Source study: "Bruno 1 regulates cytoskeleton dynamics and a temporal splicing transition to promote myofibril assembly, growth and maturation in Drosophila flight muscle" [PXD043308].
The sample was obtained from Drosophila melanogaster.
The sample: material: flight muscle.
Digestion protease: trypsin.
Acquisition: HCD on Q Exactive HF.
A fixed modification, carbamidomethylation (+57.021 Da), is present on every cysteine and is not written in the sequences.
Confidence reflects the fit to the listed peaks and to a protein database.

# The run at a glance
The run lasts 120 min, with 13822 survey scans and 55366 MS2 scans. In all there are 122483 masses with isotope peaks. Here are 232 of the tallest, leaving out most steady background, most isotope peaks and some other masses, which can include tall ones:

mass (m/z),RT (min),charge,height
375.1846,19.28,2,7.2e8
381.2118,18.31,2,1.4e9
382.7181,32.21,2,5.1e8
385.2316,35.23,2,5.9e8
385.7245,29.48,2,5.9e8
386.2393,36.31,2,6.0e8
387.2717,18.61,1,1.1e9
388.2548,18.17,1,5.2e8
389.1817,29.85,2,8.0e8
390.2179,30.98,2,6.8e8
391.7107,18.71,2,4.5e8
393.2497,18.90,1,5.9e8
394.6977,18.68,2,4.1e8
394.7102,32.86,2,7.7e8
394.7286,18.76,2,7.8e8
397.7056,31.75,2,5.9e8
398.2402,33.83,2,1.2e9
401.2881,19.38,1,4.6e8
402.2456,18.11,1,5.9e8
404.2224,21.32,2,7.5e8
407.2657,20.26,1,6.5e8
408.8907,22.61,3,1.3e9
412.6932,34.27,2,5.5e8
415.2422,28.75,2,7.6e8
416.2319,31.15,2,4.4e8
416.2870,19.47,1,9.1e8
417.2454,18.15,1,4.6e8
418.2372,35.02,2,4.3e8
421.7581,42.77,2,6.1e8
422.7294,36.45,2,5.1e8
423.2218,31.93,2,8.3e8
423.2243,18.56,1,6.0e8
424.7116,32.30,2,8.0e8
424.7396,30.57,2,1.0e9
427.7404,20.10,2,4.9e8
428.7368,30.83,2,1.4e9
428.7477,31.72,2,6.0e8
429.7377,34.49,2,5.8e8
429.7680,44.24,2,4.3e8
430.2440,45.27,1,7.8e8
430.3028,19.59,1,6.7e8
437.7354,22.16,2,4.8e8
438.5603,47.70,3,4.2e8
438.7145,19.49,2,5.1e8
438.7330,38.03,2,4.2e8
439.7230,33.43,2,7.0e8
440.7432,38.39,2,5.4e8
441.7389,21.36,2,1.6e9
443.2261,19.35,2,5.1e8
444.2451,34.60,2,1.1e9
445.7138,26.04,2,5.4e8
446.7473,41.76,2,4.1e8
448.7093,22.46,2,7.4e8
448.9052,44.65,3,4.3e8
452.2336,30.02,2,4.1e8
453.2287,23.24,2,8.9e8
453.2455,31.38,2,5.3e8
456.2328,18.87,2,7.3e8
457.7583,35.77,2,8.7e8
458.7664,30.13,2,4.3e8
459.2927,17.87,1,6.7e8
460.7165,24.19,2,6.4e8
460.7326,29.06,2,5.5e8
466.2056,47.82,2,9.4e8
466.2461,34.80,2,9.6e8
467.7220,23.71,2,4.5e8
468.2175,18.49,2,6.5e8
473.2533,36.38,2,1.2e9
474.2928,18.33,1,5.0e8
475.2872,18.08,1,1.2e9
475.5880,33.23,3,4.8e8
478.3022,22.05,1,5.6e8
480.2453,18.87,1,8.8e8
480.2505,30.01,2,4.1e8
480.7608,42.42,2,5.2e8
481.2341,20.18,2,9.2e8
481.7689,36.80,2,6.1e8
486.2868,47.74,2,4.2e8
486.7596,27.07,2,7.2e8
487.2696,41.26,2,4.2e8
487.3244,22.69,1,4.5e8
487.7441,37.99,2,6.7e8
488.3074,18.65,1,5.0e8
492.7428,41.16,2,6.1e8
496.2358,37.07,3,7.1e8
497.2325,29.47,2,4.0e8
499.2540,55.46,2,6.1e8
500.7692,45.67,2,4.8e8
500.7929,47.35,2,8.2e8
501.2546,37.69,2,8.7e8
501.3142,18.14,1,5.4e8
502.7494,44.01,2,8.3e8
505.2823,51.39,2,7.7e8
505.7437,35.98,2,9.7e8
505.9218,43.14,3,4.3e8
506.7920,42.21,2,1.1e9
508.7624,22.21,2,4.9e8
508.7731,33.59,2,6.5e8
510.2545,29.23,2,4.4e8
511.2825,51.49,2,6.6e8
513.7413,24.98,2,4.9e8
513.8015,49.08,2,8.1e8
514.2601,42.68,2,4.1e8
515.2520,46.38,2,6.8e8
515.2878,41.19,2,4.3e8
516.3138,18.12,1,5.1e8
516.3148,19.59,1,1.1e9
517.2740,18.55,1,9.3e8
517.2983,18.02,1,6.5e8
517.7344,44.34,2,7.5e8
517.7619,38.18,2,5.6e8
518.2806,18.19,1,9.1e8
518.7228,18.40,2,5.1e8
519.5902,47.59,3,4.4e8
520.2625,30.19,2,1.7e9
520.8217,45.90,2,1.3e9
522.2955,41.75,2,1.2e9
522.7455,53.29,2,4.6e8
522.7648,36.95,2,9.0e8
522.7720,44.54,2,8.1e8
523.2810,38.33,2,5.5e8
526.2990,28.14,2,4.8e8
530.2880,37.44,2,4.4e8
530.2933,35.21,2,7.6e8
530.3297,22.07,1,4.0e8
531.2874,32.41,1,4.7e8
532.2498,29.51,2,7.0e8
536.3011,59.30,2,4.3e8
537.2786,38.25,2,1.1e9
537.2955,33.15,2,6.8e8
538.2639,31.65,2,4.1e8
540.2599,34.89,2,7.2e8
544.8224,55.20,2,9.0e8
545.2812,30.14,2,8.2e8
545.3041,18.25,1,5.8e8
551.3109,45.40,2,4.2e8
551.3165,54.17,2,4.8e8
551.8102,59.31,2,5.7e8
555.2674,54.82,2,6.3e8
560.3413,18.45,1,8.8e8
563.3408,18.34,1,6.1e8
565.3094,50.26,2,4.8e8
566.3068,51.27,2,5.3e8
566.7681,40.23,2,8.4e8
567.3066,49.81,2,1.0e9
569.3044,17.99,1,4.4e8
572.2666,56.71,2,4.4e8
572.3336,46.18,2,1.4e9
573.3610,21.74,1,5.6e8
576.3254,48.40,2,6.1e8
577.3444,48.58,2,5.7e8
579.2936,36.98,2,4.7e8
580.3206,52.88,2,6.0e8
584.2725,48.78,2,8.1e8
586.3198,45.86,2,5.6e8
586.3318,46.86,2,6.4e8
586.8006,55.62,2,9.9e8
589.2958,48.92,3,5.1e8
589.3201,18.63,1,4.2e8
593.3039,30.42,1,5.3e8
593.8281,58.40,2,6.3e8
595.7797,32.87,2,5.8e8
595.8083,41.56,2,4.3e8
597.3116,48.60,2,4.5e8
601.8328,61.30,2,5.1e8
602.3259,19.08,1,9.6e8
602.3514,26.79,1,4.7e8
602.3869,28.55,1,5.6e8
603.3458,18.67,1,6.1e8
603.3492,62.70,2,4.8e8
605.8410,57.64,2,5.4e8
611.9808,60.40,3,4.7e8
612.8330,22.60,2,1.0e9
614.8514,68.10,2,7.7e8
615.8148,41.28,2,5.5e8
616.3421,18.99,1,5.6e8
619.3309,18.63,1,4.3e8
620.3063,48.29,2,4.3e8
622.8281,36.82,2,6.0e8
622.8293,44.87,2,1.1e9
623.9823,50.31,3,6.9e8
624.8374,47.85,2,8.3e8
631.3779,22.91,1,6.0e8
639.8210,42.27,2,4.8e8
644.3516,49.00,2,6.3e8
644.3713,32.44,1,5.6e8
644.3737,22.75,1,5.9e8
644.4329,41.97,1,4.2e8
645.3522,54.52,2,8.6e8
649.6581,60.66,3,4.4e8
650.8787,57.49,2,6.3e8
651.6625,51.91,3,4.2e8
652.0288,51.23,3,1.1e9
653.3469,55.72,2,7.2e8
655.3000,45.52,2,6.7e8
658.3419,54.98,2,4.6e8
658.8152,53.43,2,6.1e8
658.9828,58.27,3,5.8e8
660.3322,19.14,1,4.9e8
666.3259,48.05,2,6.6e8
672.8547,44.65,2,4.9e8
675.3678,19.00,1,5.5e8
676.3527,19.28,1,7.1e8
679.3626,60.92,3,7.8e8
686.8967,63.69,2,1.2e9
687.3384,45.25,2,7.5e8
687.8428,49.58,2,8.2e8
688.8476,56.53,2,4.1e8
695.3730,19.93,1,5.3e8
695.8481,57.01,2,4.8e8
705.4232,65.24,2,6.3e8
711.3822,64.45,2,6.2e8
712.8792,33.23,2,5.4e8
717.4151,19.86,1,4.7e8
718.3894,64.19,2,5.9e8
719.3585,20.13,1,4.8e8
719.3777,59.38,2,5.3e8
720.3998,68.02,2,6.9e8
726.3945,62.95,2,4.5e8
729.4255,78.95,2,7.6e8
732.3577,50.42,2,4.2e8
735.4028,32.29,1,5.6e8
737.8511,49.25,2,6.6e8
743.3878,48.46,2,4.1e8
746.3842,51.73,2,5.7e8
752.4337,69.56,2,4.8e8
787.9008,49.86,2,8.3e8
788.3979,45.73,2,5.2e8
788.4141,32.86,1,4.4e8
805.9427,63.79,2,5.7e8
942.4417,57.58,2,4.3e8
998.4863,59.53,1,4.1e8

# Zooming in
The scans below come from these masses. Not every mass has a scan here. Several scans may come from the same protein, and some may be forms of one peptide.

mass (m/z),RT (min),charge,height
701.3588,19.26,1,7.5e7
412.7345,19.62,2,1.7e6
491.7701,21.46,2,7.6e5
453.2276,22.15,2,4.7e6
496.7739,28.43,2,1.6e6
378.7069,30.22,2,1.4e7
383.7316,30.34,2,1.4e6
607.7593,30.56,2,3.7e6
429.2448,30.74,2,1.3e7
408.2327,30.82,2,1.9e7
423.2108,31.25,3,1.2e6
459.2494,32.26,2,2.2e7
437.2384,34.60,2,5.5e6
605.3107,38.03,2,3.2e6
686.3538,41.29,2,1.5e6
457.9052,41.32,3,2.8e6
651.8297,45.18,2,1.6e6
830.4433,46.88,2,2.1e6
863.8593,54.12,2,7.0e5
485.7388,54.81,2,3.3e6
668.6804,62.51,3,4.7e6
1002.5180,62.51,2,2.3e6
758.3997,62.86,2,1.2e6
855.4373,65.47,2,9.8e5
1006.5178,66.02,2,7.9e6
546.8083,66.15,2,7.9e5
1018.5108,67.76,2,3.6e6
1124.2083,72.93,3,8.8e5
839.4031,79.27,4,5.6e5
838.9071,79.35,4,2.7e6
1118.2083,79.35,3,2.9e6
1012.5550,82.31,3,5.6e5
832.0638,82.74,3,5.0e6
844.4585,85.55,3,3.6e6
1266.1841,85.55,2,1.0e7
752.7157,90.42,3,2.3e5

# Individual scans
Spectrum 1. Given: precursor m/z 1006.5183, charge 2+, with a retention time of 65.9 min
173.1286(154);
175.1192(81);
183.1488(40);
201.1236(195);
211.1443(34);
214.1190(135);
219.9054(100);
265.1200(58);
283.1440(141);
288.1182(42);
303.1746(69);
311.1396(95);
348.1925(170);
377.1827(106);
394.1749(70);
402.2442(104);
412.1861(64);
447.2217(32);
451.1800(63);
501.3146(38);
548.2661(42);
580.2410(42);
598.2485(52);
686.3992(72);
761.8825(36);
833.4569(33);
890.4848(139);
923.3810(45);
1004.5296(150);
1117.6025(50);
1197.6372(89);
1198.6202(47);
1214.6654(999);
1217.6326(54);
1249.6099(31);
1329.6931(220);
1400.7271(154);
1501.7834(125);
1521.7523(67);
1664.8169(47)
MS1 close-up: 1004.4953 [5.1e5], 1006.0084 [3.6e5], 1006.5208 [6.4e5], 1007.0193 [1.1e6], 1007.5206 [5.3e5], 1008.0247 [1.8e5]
Fragment annotation: 1214.6654 y11+; 1329.6931 y12+; 201.1236 b2+; 348.1925 b3+; 173.1286 a2+; 1400.7271 y13+; 1004.5296 y9+; 283.1440 int(FY-CO); 890.4848 y8+; 1501.7834 y14+; 402.2442 y3+; 311.1396 int(FY); 1197.6372 y11-NH3+; 175.1192 y1+; 686.3992 y6+; 394.1749 int(FYT-H2O); 303.1746 y2+; 412.1861 int(FYT); 451.1800 int(YTAD); 265.1200 int(YT); 1117.6025 y10+; 288.1182 int(TAD); 183.1488 int(PI-CO); 501.3146 y4+; 211.1443 int(PI); 833.4569 y7+
Interpretation: TVFYTADPINGFNAVVQR [0.99]
Source protein: IP04416p (CG15007, Q4V4U0)

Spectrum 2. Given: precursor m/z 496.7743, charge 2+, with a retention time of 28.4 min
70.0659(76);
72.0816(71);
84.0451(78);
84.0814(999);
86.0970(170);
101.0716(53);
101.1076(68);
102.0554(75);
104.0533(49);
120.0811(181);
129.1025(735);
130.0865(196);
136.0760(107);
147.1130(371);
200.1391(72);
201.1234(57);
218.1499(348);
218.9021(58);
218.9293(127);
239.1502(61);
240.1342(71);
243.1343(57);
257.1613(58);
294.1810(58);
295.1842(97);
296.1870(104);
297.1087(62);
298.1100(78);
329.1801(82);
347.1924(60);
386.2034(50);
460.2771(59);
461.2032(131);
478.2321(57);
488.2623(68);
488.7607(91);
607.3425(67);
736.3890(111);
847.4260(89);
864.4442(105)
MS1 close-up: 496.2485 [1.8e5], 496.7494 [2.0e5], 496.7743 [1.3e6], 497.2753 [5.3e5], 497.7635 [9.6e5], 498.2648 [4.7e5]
Fragment annotation: 84.0814 immonium K-NH3; 129.1025 y1-H2O+; 147.1130 y1+; 218.1499 y2+; 130.0865 y1-NH3+; 120.0811 immonium F; 86.0970 immonium L/I; 736.3890 y6+; 864.4442 y7+; 847.4260 y7-NH3+; 329.1801 y3-H2O+; 84.0451 immonium E-H2O; 102.0554 immonium E; 200.1391 y2-H2O+; 240.1342 b2-NH3+; 101.1076 a1+; 488.2623 parent-NH3++; 607.3425 y5+; 239.1502 b2-H2O+; 347.1924 y3+; 460.2771 y4+; 257.1613 b2+; 201.1234 y2-NH3+; 243.1343 int(LE); 101.0716 immonium Q; 386.2034 b3+
Interpretation: KQEFLEAK [0.99]
Source protein: Charged multivesicular body protein 4 (shrb, Q8T0Q4)

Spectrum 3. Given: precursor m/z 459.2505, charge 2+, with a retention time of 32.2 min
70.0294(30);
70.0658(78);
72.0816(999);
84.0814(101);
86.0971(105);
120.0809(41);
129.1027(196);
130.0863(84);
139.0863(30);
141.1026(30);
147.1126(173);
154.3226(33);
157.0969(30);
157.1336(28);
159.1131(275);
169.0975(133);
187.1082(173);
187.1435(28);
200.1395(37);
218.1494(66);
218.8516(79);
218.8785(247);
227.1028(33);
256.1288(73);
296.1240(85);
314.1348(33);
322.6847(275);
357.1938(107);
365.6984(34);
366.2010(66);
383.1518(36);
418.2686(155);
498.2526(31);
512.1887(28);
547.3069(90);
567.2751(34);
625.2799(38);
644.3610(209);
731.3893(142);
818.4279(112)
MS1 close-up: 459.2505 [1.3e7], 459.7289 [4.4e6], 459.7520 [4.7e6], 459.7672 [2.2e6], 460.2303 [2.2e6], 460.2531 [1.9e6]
Fragment annotation: 72.0816 immonium V; 159.1131 a2+; 322.6847 y6++; 644.3610 y6+; 129.1027 y1-H2O+; 147.1126 y1+; 187.1082 b2+; 418.2686 y4+; 731.3893 y7+; 169.0975 b2-H2O+; 818.4279 y8+; 357.1938 y7-H2O++; 86.0971 immonium L/I; 84.0814 immonium K-NH3; 547.3069 y5+; 296.1240 int(SPE-H2O); 130.0863 y1-NH3+; 70.0658 immonium P; 256.1288 b3-H2O+; 218.1494 y2+; 366.2010 y7++; 200.1395 y2-H2O+; 227.1028 int(PE); 314.1348 int(SPE); 498.2526 int(PESLA)
Interpretation: VSSPESLAK [0.99]
Source protein: acetyl-CoA C-acyltransferase (Mtpbeta, O77466)

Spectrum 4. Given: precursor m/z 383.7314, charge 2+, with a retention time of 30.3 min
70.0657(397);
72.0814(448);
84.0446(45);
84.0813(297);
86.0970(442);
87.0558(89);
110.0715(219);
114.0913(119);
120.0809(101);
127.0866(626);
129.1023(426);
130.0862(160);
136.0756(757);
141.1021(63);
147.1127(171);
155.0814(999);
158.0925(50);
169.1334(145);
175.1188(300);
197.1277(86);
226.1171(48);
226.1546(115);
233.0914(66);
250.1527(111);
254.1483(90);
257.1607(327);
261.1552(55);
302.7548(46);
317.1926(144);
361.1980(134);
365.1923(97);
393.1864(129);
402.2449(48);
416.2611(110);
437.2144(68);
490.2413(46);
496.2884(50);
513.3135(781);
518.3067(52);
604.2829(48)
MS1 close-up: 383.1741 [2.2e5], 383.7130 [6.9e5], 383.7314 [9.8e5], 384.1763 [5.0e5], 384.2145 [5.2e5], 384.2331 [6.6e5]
Fragment annotation: 155.0814 b2+; 513.3135 y5+; 127.0866 a2+; 72.0814 immonium V; 70.0657 immonium P; 257.1607 y5++; 175.1188 y1+; 169.1334 int(PV-CO); 317.1926 y3+; 226.1546 a3+; 416.2611 y4+; 254.1483 b3+; 197.1277 int(PV); 496.2884 y5-NH3+; 158.0925 y1-NH3+
Interpretation: GPVPVAAR [0.98]
Source protein: IP04416p (CG15007, Q4V4U0)

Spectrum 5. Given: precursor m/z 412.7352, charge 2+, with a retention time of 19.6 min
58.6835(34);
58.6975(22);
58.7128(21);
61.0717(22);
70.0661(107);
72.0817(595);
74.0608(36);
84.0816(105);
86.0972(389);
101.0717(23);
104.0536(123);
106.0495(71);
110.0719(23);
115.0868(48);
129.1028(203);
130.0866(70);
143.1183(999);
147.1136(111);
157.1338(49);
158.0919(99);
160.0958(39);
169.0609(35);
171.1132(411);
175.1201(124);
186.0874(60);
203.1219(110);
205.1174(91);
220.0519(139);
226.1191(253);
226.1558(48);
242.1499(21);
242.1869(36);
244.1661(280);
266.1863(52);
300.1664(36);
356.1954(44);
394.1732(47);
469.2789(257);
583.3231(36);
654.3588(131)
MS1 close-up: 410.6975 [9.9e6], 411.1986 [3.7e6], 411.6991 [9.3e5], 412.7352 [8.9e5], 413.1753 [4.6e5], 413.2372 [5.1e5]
Fragment annotation: 143.1183 a2+; 72.0817 immonium V; 171.1132 b2+; 244.1661 y2+; 469.2789 y4+; 226.1191 int(PQ); 129.1028 y1-H2O+; 654.3588 y6+; 147.1136 y1+; 70.0661 immonium P; 84.0816 immonium K-NH3; 158.0919 int(AN-CO); 130.0866 y1-NH3+; 186.0874 int(AN); 226.1558 y2-H2O+; 356.1954 b4+; 583.3231 y5+; 101.0717 immonium Q; 242.1499 b3+
Interpretation: AVANPQPK [0.98]
Source protein: acetyl-CoA C-acyltransferase (Mtpbeta, O77466)

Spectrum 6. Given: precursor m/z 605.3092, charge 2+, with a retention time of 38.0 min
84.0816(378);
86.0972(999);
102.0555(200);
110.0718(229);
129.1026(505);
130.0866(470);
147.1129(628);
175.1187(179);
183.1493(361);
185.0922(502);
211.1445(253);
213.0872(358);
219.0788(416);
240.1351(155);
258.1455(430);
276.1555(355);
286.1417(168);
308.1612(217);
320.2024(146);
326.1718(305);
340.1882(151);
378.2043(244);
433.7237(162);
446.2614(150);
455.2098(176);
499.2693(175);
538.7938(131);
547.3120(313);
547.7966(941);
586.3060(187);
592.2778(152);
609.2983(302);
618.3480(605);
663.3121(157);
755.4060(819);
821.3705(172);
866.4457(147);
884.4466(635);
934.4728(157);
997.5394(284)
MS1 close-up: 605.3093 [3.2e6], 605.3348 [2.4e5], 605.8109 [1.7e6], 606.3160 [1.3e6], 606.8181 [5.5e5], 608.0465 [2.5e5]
Fragment annotation: no assignments
Interpretation: unassigned

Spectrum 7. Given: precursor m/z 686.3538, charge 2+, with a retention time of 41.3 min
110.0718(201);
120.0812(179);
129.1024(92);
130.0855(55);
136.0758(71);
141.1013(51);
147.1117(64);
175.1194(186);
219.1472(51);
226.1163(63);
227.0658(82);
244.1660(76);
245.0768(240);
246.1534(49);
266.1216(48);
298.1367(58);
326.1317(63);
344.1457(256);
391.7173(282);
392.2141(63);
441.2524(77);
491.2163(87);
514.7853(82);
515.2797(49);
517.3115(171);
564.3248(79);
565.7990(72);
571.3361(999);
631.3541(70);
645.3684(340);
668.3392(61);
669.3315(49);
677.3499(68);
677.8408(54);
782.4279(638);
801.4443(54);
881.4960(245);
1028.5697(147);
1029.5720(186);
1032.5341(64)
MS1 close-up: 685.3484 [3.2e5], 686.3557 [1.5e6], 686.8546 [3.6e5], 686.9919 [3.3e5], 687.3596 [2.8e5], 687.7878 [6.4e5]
Fragment annotation: 782.4279 y7+; 645.3684 y6+; 391.7173 y7++; 344.1457 b3+; 881.4960 y8+; 245.0768 b2+; 110.0718 immonium H; 1029.5720 y9+ iso1; 175.1194 y1+; 120.0812 immonium F; 517.3115 y5+; 1028.5697 y9+; 491.2163 b4+; 227.0658 b2-H2O+; 514.7853 y9++; 564.3248 y10++; 441.2524 y8++; 677.3499 parent-H2O++; 326.1317 b3-H2O+; 677.8408 parent-NH3++; 246.1534 y2+
Interpretation: EDVFVHQSAIAR [0.99]
Source protein: LD37574p (yps, Q95RE4)

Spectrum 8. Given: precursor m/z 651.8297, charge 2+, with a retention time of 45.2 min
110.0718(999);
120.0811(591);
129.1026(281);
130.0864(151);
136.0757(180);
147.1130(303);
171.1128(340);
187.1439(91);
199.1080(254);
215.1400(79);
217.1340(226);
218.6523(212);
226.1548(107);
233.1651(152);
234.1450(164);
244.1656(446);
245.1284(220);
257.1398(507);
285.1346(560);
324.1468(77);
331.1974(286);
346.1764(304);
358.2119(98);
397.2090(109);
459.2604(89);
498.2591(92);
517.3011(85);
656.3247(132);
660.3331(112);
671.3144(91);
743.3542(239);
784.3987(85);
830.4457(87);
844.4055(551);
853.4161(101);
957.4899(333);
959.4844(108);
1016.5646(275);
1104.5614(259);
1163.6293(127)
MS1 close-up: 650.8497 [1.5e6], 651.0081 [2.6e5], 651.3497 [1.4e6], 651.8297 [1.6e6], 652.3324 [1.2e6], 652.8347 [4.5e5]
Fragment annotation: 120.0811 immonium F; 844.4055 y8+; 171.1128 a2+; 957.4899 y9+; 346.1764 b3+; 147.1130 y1+; 129.1026 y1-H2O+; 1104.5614 y10+; 199.1080 b2+; 743.3542 y7+; 217.1340 int(PF-CO); 245.1284 int(PF); 136.0757 immonium Y; 234.1450 y2+; 130.0864 y1-NH3+; 656.3247 y6+; 397.2090 y3+; 358.2119 int(PFL); 498.2591 y4+; 187.1439 int(LT-CO); 459.2604 b4+; 215.1400 int(LT)
Interpretation: TPFLTSGTTYSK [0.99]
Source protein: acetyl-CoA C-acyltransferase (Mtpbeta, O77466)

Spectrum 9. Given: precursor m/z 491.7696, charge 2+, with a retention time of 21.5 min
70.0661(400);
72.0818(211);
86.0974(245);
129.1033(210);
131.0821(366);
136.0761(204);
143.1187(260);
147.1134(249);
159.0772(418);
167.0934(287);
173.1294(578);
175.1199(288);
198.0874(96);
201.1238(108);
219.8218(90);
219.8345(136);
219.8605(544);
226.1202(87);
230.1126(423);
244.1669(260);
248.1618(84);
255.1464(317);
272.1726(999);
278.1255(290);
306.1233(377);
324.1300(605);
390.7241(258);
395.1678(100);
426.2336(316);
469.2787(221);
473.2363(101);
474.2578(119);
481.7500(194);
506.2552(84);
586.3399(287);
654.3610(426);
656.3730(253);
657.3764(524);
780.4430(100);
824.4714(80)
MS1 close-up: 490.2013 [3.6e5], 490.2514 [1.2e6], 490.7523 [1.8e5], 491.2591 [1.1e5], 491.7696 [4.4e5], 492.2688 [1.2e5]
Compared with scan 5, this peptide measures about 158.07 Da heavier. Shared peaks include that scan's y1+, y2+, y4+ and y6+.
Fragment annotation: 654.3610 y6+; 230.1126 b3+; 159.0772 b2+; 70.0661 immonium P; 131.0821 a2+; 244.1669 y2+; 147.1134 y1+; 469.2787 y4+; 72.0818 immonium V; 129.1033 y1-H2O+; 824.4714 y8+
Interpretation: SAAVANPQPK [0.99]
Source protein: acetyl-CoA C-acyltransferase (Mtpbeta, O77466)

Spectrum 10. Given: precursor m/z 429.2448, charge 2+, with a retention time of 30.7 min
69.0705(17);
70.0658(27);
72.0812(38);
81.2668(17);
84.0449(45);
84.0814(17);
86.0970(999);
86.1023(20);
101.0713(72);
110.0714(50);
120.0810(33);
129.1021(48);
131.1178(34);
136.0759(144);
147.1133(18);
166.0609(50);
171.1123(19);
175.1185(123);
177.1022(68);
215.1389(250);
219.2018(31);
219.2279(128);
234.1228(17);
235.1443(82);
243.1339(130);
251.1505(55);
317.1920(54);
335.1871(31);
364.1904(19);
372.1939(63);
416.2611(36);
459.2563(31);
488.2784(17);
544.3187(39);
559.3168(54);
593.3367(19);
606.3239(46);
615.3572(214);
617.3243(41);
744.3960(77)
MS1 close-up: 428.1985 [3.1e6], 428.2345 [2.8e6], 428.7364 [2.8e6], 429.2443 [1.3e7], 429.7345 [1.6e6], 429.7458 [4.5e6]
Fragment annotation: 86.0970 immonium L/I; 215.1389 a2+; 615.3572 y5+; 243.1339 b2+; 175.1185 y1+; 744.3960 y6+; 101.0713 immonium Q; 84.0449 immonium E-H2O; 544.3187 y4+; 416.2611 y3+; 364.1904 y6-NH3++
Interpretation: LEAQQLR [0.99]
Source protein: Small ribosomal subunit protein mS26 (mRpS26, Q9VVN2)

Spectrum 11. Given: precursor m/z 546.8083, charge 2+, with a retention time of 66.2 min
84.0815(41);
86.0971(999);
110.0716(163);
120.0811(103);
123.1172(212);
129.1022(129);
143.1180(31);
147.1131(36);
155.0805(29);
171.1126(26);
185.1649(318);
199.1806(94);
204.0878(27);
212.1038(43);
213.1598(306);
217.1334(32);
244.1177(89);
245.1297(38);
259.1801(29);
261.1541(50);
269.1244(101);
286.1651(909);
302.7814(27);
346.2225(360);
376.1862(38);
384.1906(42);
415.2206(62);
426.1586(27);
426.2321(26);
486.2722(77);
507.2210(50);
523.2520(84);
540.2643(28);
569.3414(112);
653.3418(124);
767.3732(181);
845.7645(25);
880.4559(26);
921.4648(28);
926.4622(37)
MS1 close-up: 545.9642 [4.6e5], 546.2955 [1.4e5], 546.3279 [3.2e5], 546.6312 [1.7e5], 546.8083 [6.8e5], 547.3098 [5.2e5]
Fragment annotation: 86.0971 immonium L/I; 185.1649 a2+; 213.1598 b2+; 767.3732 y6+; 129.1022 y1-H2O+; 120.0811 immonium F; 523.2520 y4+; 507.2210 int(PFFD); 261.1541 y2+; 384.1906 y6++; 84.0815 immonium K-NH3; 376.1862 y3+; 245.1297 int(PF); 147.1131 y1+; 217.1334 int(PF-CO); 880.4559 y7+
Interpretation: VLLPFFDNK [0.99]
Source protein: FI19804p1 (CG10550-RB, I0E2K0)

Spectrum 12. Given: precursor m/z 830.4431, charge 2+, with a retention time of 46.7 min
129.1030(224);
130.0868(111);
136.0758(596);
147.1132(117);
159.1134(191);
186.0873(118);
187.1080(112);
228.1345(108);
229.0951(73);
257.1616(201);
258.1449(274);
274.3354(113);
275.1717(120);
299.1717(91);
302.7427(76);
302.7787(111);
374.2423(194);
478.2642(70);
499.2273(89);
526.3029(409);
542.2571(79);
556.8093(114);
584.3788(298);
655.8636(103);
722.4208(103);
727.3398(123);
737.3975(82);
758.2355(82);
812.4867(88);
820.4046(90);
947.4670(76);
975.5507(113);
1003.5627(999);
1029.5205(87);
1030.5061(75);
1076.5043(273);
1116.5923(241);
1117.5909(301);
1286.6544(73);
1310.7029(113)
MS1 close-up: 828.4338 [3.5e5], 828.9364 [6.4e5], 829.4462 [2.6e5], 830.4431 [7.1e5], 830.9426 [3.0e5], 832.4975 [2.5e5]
Fragment annotation: no assignments
Interpretation: not identified

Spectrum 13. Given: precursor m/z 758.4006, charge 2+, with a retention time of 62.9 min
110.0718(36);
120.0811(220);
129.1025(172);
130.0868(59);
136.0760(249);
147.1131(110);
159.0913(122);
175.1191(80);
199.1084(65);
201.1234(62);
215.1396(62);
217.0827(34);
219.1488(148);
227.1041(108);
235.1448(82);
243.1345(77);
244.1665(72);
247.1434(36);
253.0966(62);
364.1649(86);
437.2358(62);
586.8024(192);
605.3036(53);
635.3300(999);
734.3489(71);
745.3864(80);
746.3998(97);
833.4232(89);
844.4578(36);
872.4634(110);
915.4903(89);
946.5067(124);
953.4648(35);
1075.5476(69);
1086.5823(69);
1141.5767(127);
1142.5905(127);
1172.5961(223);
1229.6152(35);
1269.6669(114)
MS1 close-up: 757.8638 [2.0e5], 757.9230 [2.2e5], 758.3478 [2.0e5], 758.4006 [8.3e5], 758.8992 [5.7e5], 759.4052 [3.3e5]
Fragment annotation: 635.3300 y11++; 1172.5961 y10+; 120.0811 immonium F; 586.8024 y10++; 129.1025 y1-H2O+; 219.1488 a2+; 946.5067 y8+; 1269.6669 y11+; 147.1131 y1+; 227.1041 int(PE); 833.4232 y7+; 364.1649 y3+; 243.1345 int(EL); 734.3489 y6+; 1075.5476 y9+; 199.1084 int(PE-CO); 215.1396 int(EL-CO); 130.0868 y1-NH3+; 605.3036 y5+; 247.1434 b2+
Interpretation: VFPPELVEQLGCK [0.99]
Source protein: Vesicle-fusing ATPase 1 (comt, P46461)

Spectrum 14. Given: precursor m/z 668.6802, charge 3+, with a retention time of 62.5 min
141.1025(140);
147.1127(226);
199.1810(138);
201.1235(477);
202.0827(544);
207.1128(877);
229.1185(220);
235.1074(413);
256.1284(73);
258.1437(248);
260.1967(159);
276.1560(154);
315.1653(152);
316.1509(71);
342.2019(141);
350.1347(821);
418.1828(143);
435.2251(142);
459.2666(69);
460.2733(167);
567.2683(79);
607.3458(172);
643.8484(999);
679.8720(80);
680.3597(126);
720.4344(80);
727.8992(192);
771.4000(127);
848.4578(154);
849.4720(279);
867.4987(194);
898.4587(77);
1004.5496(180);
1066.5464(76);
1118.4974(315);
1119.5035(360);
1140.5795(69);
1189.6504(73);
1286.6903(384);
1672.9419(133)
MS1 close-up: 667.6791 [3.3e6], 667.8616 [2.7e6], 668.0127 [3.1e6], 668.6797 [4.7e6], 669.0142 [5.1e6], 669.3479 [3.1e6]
Fragment annotation: 643.8484 y11++; 207.1128 a2+; 350.1347 b3+; 201.1235 int(IS); 235.1074 b2+; 1286.6903 y11+; 258.1437 y2-H2O+; 147.1127 y1+; 229.1185 int(DI); 867.4987 y7+; 727.8992 y13++; 1004.5496 y8+; 607.3458 y5+; 460.2733 y4+; 276.1560 y2+; 771.4000 y14++; 720.4344 y6+; 567.2683 int(PGQHF); 256.1284 int(SPA); 1189.6504 y10+; 316.1509 int(DIS)
Interpretation: YADISPAPGQHFIFALEK [0.99]
Source protein: Vesicle-fusing ATPase 1 (comt, P46461)

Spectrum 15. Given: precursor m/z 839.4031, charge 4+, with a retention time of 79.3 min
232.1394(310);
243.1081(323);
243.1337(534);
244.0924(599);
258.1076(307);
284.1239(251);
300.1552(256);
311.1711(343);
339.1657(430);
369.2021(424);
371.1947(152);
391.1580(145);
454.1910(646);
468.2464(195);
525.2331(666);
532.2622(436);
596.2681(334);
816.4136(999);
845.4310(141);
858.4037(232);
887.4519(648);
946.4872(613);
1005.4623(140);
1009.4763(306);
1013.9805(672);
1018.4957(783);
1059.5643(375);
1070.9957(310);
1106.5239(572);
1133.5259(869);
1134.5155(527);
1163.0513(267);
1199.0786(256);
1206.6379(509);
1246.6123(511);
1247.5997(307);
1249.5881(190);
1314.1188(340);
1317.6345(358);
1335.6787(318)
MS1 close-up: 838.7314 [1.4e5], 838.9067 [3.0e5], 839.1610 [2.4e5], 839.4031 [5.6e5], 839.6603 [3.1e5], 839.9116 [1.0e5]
Fragment annotation: 816.4136 y7+; 1133.5259 y10+; 1018.4957 y9+; 1013.9805 y18++; 525.2331 b5-H2O+; 887.4519 y8+; 454.1910 b4-H2O+; 244.0924 b2+; 243.1337 int(IE); 1246.6123 y11+; 532.2622 y4+; 339.1657 b3-H2O+; 369.2021 y3+; 1317.6345 y12+; 1314.1188 y24++; 596.2681 b6-H2O+; 243.1081 int(AGN); 232.1394 y2+; 258.1076 int(DAA); 1199.0786 y22++; 300.1552 int(LDA); 284.1239 int(AN(deam)P); 858.4037 y15++; 1249.5881 y23++; 371.1947 int(LDAA); 1005.4623 y18-NH3++
Interpretation: ENLDAAIETALAN(deam)PVDHNFAIDMAGNLYHGR selected as M+1 [0.50]; ENLDAAIETALANPVDHNFAIDMAGNLYHGR selected as M+2 [0.40]
Deamidation and a 13C precursor both add about 1 Da.
Source protein: Small ribosomal subunit protein mS26 (mRpS26, Q9VVN2)

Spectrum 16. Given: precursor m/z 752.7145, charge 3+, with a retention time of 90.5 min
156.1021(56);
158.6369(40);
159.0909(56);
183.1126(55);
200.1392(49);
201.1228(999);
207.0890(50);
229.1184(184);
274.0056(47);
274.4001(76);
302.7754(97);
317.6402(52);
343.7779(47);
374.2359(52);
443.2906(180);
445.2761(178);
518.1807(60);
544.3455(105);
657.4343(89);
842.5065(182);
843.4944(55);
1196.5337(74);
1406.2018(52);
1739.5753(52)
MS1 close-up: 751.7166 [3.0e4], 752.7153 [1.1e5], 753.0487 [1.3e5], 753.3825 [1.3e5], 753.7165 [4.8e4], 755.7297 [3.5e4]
Fragment annotation: 201.1228 a2+; 229.1184 b2+; 842.5065 y8+; 445.2761 y4+; 544.3455 y5+; 657.4343 y6+; 1196.5337 b10+; 159.0909 immonium W; 374.2359 y3+
Interpretation: DIDSWEIHEAFAGQIVANLK [0.90]
Source protein: acetyl-CoA C-acyltransferase (Mtpbeta, O77466)

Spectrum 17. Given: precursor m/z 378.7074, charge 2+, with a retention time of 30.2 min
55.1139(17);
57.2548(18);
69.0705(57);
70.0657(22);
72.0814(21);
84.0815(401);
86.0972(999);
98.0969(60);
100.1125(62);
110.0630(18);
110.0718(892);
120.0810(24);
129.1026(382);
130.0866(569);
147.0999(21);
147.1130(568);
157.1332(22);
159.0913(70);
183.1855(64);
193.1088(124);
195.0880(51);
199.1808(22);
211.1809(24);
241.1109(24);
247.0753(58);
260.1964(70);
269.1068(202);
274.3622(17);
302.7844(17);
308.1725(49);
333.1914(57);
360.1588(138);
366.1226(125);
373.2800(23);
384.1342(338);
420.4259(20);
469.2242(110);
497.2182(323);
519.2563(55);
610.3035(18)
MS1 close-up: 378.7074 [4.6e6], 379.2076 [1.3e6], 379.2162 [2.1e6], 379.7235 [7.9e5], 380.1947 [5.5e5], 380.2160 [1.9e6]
Fragment annotation: no assignments
Interpretation: none found

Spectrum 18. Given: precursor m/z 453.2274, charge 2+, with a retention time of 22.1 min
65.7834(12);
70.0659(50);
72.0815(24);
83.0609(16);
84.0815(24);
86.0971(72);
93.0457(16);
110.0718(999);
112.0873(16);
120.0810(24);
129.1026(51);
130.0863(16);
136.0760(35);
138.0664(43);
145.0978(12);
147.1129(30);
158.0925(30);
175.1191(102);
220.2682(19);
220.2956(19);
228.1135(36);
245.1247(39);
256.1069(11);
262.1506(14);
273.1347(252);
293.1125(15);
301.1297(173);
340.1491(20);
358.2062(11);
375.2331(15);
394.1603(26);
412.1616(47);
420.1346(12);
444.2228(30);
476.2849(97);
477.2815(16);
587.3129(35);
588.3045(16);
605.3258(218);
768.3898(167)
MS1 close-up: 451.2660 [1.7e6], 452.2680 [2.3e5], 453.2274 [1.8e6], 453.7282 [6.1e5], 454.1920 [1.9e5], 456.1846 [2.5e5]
Fragment annotation: 110.0718 immonium H; 273.1347 a2+; 605.3258 y5+; 301.1297 b2+; 768.3898 y6+; 175.1191 y1+; 476.2849 y4+; 86.0971 immonium L/I; 412.1616 b3-H2O+; 245.1247 y2-NH3+; 587.3129 y5-H2O+; 136.0760 immonium Y; 158.0925 y1-NH3+; 444.2228 parent-H2O++; 394.1603 int(YET); 588.3045 y5-NH3+; 112.0873 immonium R-NH3; 375.2331 y3+; 293.1125 int(YE); 262.1506 y2+; 358.2062 y3-NH3+
Interpretation: HYETISR [0.99]
Source protein: Equilibrative nucleoside transporter 2, isoform A (Ent2, Q9VMB6)

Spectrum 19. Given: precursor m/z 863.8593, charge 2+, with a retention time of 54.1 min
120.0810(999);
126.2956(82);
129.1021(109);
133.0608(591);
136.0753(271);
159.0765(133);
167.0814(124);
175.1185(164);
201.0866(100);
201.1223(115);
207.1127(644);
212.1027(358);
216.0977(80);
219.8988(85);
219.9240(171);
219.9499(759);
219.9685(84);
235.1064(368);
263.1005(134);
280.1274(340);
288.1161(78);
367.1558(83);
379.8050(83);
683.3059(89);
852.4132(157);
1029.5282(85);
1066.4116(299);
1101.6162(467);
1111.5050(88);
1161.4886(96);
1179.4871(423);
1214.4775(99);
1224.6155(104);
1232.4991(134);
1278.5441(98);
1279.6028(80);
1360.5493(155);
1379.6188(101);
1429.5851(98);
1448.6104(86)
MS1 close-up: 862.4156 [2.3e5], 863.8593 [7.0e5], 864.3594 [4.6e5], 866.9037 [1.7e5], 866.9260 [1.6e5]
Fragment annotation: no assignments
Interpretation: no confident match

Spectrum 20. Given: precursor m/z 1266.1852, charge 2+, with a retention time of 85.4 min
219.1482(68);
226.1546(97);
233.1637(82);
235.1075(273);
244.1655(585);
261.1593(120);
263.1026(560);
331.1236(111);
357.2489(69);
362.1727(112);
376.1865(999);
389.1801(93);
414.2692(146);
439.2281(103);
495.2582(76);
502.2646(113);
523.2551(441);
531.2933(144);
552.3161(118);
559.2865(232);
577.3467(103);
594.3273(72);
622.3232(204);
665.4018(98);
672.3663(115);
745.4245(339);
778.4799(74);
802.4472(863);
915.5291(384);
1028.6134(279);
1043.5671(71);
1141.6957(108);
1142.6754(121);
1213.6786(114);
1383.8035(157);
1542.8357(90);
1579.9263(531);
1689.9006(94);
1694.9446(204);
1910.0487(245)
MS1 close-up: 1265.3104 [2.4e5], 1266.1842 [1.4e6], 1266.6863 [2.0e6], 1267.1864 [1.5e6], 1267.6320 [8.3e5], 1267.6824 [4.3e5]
Fragment annotation: 376.1865 b3+; 802.4472 y8+; 244.1655 y2+; 263.1026 b2+; 1579.9263 y15+; 523.2551 b4+; 915.5291 y9+; 745.4245 y7+; 1028.6134 y10+; 235.1075 a2+; 1910.0487 y18+; 622.3232 b5+; 1694.9446 y16+; 1383.8035 y13+; 414.2692 y4+; 261.1593 int(FL); 552.3161 int(PVNQL); 502.2646 int(PAYGI); 331.1236 int(SQD); 1141.6957 y11+; 439.2281 int(PVNQ); 665.4018 int(PVNQLL); 226.1546 y2-H2O+; 389.1801 int(GPAY); 233.1637 int(FL-CO); 495.2582 a4+; 594.3273 a5+; 357.2489 y3+
Interpretation: DFLFVSQDPVNQLLLGPAYGIPK [0.99]
Source protein: acetyl-CoA C-acyltransferase (Mtpbeta, O77466)

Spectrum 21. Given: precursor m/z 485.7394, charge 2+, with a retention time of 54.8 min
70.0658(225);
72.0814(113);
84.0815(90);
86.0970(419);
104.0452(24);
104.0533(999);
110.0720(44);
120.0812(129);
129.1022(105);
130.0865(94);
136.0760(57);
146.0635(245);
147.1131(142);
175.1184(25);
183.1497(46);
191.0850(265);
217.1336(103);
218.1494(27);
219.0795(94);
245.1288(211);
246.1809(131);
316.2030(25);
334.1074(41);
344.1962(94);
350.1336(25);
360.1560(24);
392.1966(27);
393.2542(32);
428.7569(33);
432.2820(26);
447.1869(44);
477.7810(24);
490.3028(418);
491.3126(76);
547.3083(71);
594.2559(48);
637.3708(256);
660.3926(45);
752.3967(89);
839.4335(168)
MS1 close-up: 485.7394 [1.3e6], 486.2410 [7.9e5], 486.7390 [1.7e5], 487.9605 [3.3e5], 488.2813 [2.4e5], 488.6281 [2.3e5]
Fragment annotation: 104.0533 immonium M; 490.3028 y4+; 191.0850 a2+; 637.3708 y5+; 70.0658 immonium P; 245.1288 int(FP); 839.4335 y7+; 147.1131 y1+; 246.1809 y2+; 120.0812 immonium F; 72.0814 immonium V; 129.1022 y1-H2O+; 217.1336 int(FP-CO); 219.0795 b2+; 344.1962 int(PFV); 130.0865 y1-NH3+; 84.0815 immonium K-NH3; 752.3967 y6+; 447.1869 int(SDFP); 334.1074 b3+; 393.2542 y3+; 392.1966 int(FPF); 350.1336 int(SDF); 360.1560 int(DFP)
Interpretation: MSDFPFVK [0.99]
Source protein: Vesicle-fusing ATPase 1 (comt, P46461)

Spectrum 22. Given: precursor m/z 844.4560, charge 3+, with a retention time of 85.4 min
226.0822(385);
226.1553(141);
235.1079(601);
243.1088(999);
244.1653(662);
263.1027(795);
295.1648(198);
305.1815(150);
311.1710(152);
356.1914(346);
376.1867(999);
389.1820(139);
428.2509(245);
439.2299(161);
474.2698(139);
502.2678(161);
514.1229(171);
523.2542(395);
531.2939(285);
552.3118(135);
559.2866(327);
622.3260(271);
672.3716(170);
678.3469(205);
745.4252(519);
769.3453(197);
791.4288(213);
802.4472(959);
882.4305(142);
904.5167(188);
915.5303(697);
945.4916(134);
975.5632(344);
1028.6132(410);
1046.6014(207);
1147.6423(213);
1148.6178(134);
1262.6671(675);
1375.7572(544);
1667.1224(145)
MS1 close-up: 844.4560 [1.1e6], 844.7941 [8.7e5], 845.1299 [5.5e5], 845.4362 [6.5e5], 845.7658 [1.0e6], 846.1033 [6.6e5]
The same neutral mass as scan 20, at another charge and at about the same time. The peaks in common include that scan's b3+, b4+, b5+, y2+, y7+, y8+, y9+ and y10+.
Fragment annotation: 243.1088 int(NQ); 376.1867 b3+; 802.4472 y8+; 263.1027 b2+; 915.5303 y9+; 244.1653 y2+; 235.1079 a2+; 745.4252 y7+; 1028.6132 y10+; 523.2542 b4+; 356.1914 int(NQL); 622.3260 b5+; 502.2678 int(PAYGI); 439.2299 int(PVNQ); 311.1710 int(PVN); 226.1553 y2-H2O+; 389.1820 int(GPAY); 552.3118 int(PVNQL)
Interpretation: DFLFVSQDPVNQLLLGPAYGIPK [0.90]
Source protein: acetyl-CoA C-acyltransferase (Mtpbeta, O77466)

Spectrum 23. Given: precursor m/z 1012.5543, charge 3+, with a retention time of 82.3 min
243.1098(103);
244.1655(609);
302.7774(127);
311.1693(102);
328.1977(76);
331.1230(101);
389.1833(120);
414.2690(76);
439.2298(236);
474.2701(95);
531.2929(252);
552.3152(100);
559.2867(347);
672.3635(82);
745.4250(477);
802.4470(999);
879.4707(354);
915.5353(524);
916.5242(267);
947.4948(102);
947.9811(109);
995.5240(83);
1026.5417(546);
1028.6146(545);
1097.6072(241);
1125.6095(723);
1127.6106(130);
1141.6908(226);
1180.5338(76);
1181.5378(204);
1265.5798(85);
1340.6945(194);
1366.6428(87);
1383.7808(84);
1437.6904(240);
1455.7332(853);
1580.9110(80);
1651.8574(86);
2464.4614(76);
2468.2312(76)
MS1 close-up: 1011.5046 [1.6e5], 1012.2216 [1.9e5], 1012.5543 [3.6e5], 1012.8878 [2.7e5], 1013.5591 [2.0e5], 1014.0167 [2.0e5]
Fragment annotation: 802.4470 y8+; 1455.7332 b12+; 1125.6095 b9+; 244.1655 y2+; 1026.5417 b8+; 1028.6146 y10+; 915.5353 y9+; 745.4250 y7+; 879.4707 b7+; 1437.6904 b12-H2O+; 439.2298 int(PVNQ); 1141.6908 y11+; 1340.6945 b11+; 389.1833 int(GPAY); 243.1098 int(NQ); 311.1693 int(PVN); 947.4948 b16++; 331.1230 int(SQD); 552.3152 int(PVNQL); 1651.8574 b14+; 1383.7808 y13+; 995.5240 b17-NH3++; 414.2690 y4+
Interpretation: AYLRDFLFVSQDPVNQLLLGPAYGIPK selected as M+1 [0.95]
Source protein: acetyl-CoA C-acyltransferase (Mtpbeta, O77466)

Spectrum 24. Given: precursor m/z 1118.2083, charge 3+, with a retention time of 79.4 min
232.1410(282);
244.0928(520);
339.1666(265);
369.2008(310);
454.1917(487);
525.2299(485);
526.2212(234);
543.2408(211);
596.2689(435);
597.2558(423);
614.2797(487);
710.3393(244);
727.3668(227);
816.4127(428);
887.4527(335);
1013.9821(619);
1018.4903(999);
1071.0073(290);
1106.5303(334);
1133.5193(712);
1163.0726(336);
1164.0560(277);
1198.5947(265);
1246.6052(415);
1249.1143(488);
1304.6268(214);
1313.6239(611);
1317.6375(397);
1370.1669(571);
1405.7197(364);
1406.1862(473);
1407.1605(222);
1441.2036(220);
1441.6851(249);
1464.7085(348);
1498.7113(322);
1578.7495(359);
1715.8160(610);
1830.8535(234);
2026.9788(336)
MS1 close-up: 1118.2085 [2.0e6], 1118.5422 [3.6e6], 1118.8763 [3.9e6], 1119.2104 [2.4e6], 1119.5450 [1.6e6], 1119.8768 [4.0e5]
Fragment annotation: 1018.4903 y9+; 1133.5193 y10+; 1013.9821 y18++; 1313.6239 y24++; 1715.8160 y15+; 1370.1669 y25++; 244.0928 b2+; 1249.1143 y23++; 614.2797 b6+; 454.1917 b4-H2O+; 525.2299 b5-H2O+; 596.2689 b6-H2O+; 816.4127 y7+; 597.2558 b6-NH3+; 1246.6052 y11+; 1317.6375 y12+; 1405.7197 b14-H2O+; 1578.7495 y14+; 1464.7085 y13+; 1163.0726 y21++; 2026.9788 y18+; 887.4527 y8+; 1106.5303 y20++; 1498.7113 y28++; 369.2008 y3+; 1071.0073 y19++; 232.1410 y2+; 339.1666 b3-H2O+; 1198.5947 y22++; 710.3393 b7-NH3+; 526.2212 b5-NH3+; 1830.8535 y16+; 727.3668 b7+; 1441.2036 y27++; 1304.6268 y24-H2O++; 543.2408 b5+
Interpretation: ENLDAAIETALANPVDHNFAIDMAGNLYHGR [0.99]
Source protein: Small ribosomal subunit protein mS26 (mRpS26, Q9VVN2)

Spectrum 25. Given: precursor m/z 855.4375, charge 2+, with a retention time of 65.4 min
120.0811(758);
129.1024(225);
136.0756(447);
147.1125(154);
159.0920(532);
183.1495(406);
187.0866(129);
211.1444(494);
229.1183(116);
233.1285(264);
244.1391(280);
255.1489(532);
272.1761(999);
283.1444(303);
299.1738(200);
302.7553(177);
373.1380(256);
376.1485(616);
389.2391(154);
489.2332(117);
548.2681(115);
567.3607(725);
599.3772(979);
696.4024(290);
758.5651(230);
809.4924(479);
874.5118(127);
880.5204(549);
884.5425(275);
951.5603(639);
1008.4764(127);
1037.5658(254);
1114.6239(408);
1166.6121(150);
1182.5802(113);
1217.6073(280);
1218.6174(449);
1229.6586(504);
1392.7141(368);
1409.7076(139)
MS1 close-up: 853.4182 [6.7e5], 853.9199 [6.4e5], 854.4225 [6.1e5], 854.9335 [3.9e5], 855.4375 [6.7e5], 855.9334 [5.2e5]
Fragment annotation: 272.1761 a2+; 599.3772 y5+; 120.0811 immonium F; 159.0920 immonium W; 136.0756 immonium Y; 373.1380 int(NEE); 1037.5658 y8+; 129.1024 y1-H2O+; 389.2391 y3+; 147.1125 y1+; 1166.6121 y9+; 1409.7076 y11+; 874.5118 y7+
Interpretation: WINEEYFQPIIEK selected as M+1 [0.99]
Source protein: FI19804p1 (CG10550-RB, I0E2K0)

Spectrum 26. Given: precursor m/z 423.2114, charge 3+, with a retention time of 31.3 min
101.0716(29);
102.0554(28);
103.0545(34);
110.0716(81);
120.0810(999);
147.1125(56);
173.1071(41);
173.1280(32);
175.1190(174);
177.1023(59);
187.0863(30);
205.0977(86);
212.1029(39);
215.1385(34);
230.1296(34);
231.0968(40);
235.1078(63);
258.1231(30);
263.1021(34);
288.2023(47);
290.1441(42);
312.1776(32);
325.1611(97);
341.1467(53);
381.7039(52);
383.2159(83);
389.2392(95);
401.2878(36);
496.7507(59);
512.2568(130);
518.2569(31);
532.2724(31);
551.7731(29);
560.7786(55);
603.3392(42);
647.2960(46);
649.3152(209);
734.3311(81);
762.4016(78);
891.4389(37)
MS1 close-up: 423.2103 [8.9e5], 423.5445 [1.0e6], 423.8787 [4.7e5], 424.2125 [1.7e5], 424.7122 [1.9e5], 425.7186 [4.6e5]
Fragment annotation: 120.0810 immonium F; 649.3152 y5+; 175.1190 y1+; 512.2568 y4+; 325.1611 y5++; 205.0977 b2+; 383.2159 y3+; 110.0716 immonium H; 762.4016 y6+; 496.7507 y8++; 177.1023 a2+; 560.7786 y10++; 381.7039 y6++; 231.0968 int(TE); 891.4389 y7+; 312.1776 y2+; 532.2724 y9++; 258.1231 b3-H2O+; 187.0863 b2-H2O+; 551.7731 y10-H2O++; 102.0554 immonium E
Interpretation: FGATEIHEAHR [0.99]
Source protein: NF-kappa-B inhibitor cactus (cact, Q03017)

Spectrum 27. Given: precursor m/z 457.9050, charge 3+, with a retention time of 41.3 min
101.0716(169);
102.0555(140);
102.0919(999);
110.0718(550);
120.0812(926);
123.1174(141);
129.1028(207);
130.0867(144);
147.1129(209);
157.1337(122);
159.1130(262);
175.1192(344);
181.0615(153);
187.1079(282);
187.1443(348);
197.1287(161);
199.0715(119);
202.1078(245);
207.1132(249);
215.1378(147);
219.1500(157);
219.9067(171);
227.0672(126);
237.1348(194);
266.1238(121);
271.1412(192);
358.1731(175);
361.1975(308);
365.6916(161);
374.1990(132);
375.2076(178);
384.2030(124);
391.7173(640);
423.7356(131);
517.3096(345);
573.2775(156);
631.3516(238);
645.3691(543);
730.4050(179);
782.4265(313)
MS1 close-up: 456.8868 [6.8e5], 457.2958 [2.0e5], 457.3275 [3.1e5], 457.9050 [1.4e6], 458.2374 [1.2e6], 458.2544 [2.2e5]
Same neutral mass as scan 7, at another charge and at about the same time. The peaks in common include scan 7's y1+, y5+, y6+, y7+ and y7++.
Fragment annotation: 120.0812 immonium F; 391.7173 y7++; 110.0718 immonium H; 645.3691 y6+; 517.3096 y5+; 175.1192 y1+; 782.4265 y7+; 101.0716 immonium Q; 102.0555 a1+; 227.0672 b2-H2O+; 384.2030 int(FVH)
Interpretation: EDVFVHQSAIAR [0.90]
Source protein: LD37574p (yps, Q95RE4)

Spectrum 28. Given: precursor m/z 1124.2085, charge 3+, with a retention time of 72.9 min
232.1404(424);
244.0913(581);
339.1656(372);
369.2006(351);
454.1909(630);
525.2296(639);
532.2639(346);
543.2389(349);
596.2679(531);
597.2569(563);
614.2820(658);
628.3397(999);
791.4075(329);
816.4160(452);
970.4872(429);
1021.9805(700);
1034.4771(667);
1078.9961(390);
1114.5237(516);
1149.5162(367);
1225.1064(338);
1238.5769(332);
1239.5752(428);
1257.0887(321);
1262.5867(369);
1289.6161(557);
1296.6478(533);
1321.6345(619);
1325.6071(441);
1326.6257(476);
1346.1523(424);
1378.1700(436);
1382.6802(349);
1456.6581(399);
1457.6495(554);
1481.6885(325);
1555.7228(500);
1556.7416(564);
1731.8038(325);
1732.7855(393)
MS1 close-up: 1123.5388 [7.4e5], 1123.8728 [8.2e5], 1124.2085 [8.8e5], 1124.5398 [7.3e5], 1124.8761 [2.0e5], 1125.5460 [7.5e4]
Fragment annotation: 1021.9805 y18++; 1034.4771 y9+; 614.2820 b6+; 525.2296 b5-H2O+; 454.1909 b4-H2O+; 1321.6345 y24++; 244.0913 b2+; 597.2569 b6-NH3+; 596.2679 b6-H2O+; 1114.5237 y20++; 816.4160 y7+; 1378.1700 y25++; 970.4872 y9-CH4SO+; 232.1404 y2+; 1078.9961 y19++; 339.1656 b3-H2O+; 1262.5867 y11+; 1149.5162 y10+; 369.2006 y3+; 543.2389 b5+; 532.2639 y4+; 1225.1064 y23-CH4SO++; 1731.8038 y15+; 1257.0887 y23++
Interpretation: ENLDAAIETALANPVDHNFAIDM(ox)AGNLYHGR selected as M+2 [0.99]
Source protein: Small ribosomal subunit protein mS26 (mRpS26, Q9VVN2)

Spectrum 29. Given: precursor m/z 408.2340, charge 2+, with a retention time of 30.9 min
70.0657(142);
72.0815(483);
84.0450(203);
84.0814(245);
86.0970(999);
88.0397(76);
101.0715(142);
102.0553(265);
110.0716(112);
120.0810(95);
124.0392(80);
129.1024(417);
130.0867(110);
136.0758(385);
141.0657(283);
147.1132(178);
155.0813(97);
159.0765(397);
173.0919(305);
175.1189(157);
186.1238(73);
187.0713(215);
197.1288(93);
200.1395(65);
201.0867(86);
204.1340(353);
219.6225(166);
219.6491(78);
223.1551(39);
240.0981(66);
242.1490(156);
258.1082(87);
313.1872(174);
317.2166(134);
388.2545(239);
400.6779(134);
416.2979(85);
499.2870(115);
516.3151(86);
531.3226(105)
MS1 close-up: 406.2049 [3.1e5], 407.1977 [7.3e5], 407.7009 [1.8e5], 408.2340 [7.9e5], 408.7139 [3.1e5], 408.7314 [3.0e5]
Fragment annotation: 86.0970 immonium L/I; 129.1024 y1-H2O+; 159.0765 a2+; 204.1340 y2+; 102.0553 immonium E; 84.0814 immonium K-NH3; 388.2545 y4+; 187.0713 b2+; 84.0450 immonium E-H2O; 147.1132 y1+; 313.1872 int(IQA); 242.1490 int(AIG); 101.0715 immonium Q; 317.2166 y3+; 499.2870 y5-NH3+; 130.0867 y1-NH3+; 516.3151 y5+; 186.1238 y2-H2O+
Interpretation: GEIQAIGK [0.98]
Source protein: Vesicle-fusing ATPase 1 (comt, P46461)

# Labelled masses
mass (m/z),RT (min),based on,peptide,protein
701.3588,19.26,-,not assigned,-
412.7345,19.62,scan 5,AVANPQPK,Mtpbeta
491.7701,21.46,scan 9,SAAVANPQPK,Mtpbeta
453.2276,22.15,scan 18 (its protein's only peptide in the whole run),HYETISR,Ent2 (rests on one peptide)
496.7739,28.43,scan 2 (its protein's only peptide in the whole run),KQEFLEAK,shrb (rests on one peptide)
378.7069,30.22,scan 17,not assigned,-
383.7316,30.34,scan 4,GPVPVAAR,IP04416p (Q4V4U0)
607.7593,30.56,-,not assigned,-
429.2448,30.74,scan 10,LEAQQLR,mRpS26
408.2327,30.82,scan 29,GEIQAIGK,comt
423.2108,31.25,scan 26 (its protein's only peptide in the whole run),FGATEIHEAHR,cact (rests on one peptide)
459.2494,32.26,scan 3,VSSPESLAK,Mtpbeta
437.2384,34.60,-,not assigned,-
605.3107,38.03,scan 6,not assigned,-
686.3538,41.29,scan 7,EDVFVHQSAIAR,yps
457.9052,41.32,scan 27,EDVFVHQSAIAR,yps
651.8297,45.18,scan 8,TPFLTSGTTYSK,Mtpbeta
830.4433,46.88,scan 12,not assigned,-
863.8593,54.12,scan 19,not assigned,-
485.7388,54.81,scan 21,MSDFPFVK,comt
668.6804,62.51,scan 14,YADISPAPGQHFIFALEK,comt
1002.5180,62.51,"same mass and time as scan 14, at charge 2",YADISPAPGQHFIFALEK,comt
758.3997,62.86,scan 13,VFPPELVEQLGCK,comt
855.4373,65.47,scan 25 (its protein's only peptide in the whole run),WINEEYFQPIIEK selected as M+1,FI19804p1 (I0E2K0) (rests on one peptide)
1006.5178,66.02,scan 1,TVFYTADPINGFNAVVQR,IP04416p (Q4V4U0)
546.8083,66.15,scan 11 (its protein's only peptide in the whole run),VLLPFFDNK,FI19804p1 (I0E2K0) (rests on one peptide)
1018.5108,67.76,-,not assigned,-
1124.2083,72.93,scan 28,ENLDAAIETALANPVDHNFAIDM(ox)AGNLYHGR selected as M+2,mRpS26
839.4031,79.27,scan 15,ENLDAAIETALAN(deam)PVDHNFAIDMAGNLYHGR selected as M+1 (uncertain),mRpS26
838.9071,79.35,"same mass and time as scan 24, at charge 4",ENLDAAIETALANPVDHNFAIDMAGNLYHGR,mRpS26
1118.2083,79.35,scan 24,ENLDAAIETALANPVDHNFAIDMAGNLYHGR,mRpS26
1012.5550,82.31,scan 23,AYLRDFLFVSQDPVNQLLLGPAYGIPK selected as M+1,Mtpbeta
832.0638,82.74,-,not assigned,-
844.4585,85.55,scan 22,DFLFVSQDPVNQLLLGPAYGIPK,Mtpbeta
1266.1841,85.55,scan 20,DFLFVSQDPVNQLLLGPAYGIPK,Mtpbeta
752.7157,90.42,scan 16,DIDSWEIHEAFAGQIVANLK,Mtpbeta

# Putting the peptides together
- Scans 1 and 4: 2 peptides of IP04416p (CG15007, Q4V4U0). These scans cover residues 99-124 of its 136 residues.
- Scans 3, 5, 8, 9, 16, 20, 22 and 23: 7 peptides of acetyl-CoA C-acyltransferase (Mtpbeta, O77466). These scans cover residues 28-37, 52-63, 274-282, 326-352 and 363-382 of its 469 residues.
- Scans 10, 15, 24 and 28: 2 peptides of Small ribosomal subunit protein mS26 (mRpS26, Q9VVN2). These scans cover residues 144-150 and 176-206 of its 225 residues.
- Scans 11 and 25: 2 peptides of FI19804p1 (CG10550-RB, I0E2K0). These scans cover residues 44-56 and 433-441 of its 447 residues.
- Scans 13, 14, 21 and 29: 4 peptides of Vesicle-fusing ATPase 1 (comt, P46461). These scans cover residues 34-51, 239-251, 559-566 and 689-696 of its 745 residues.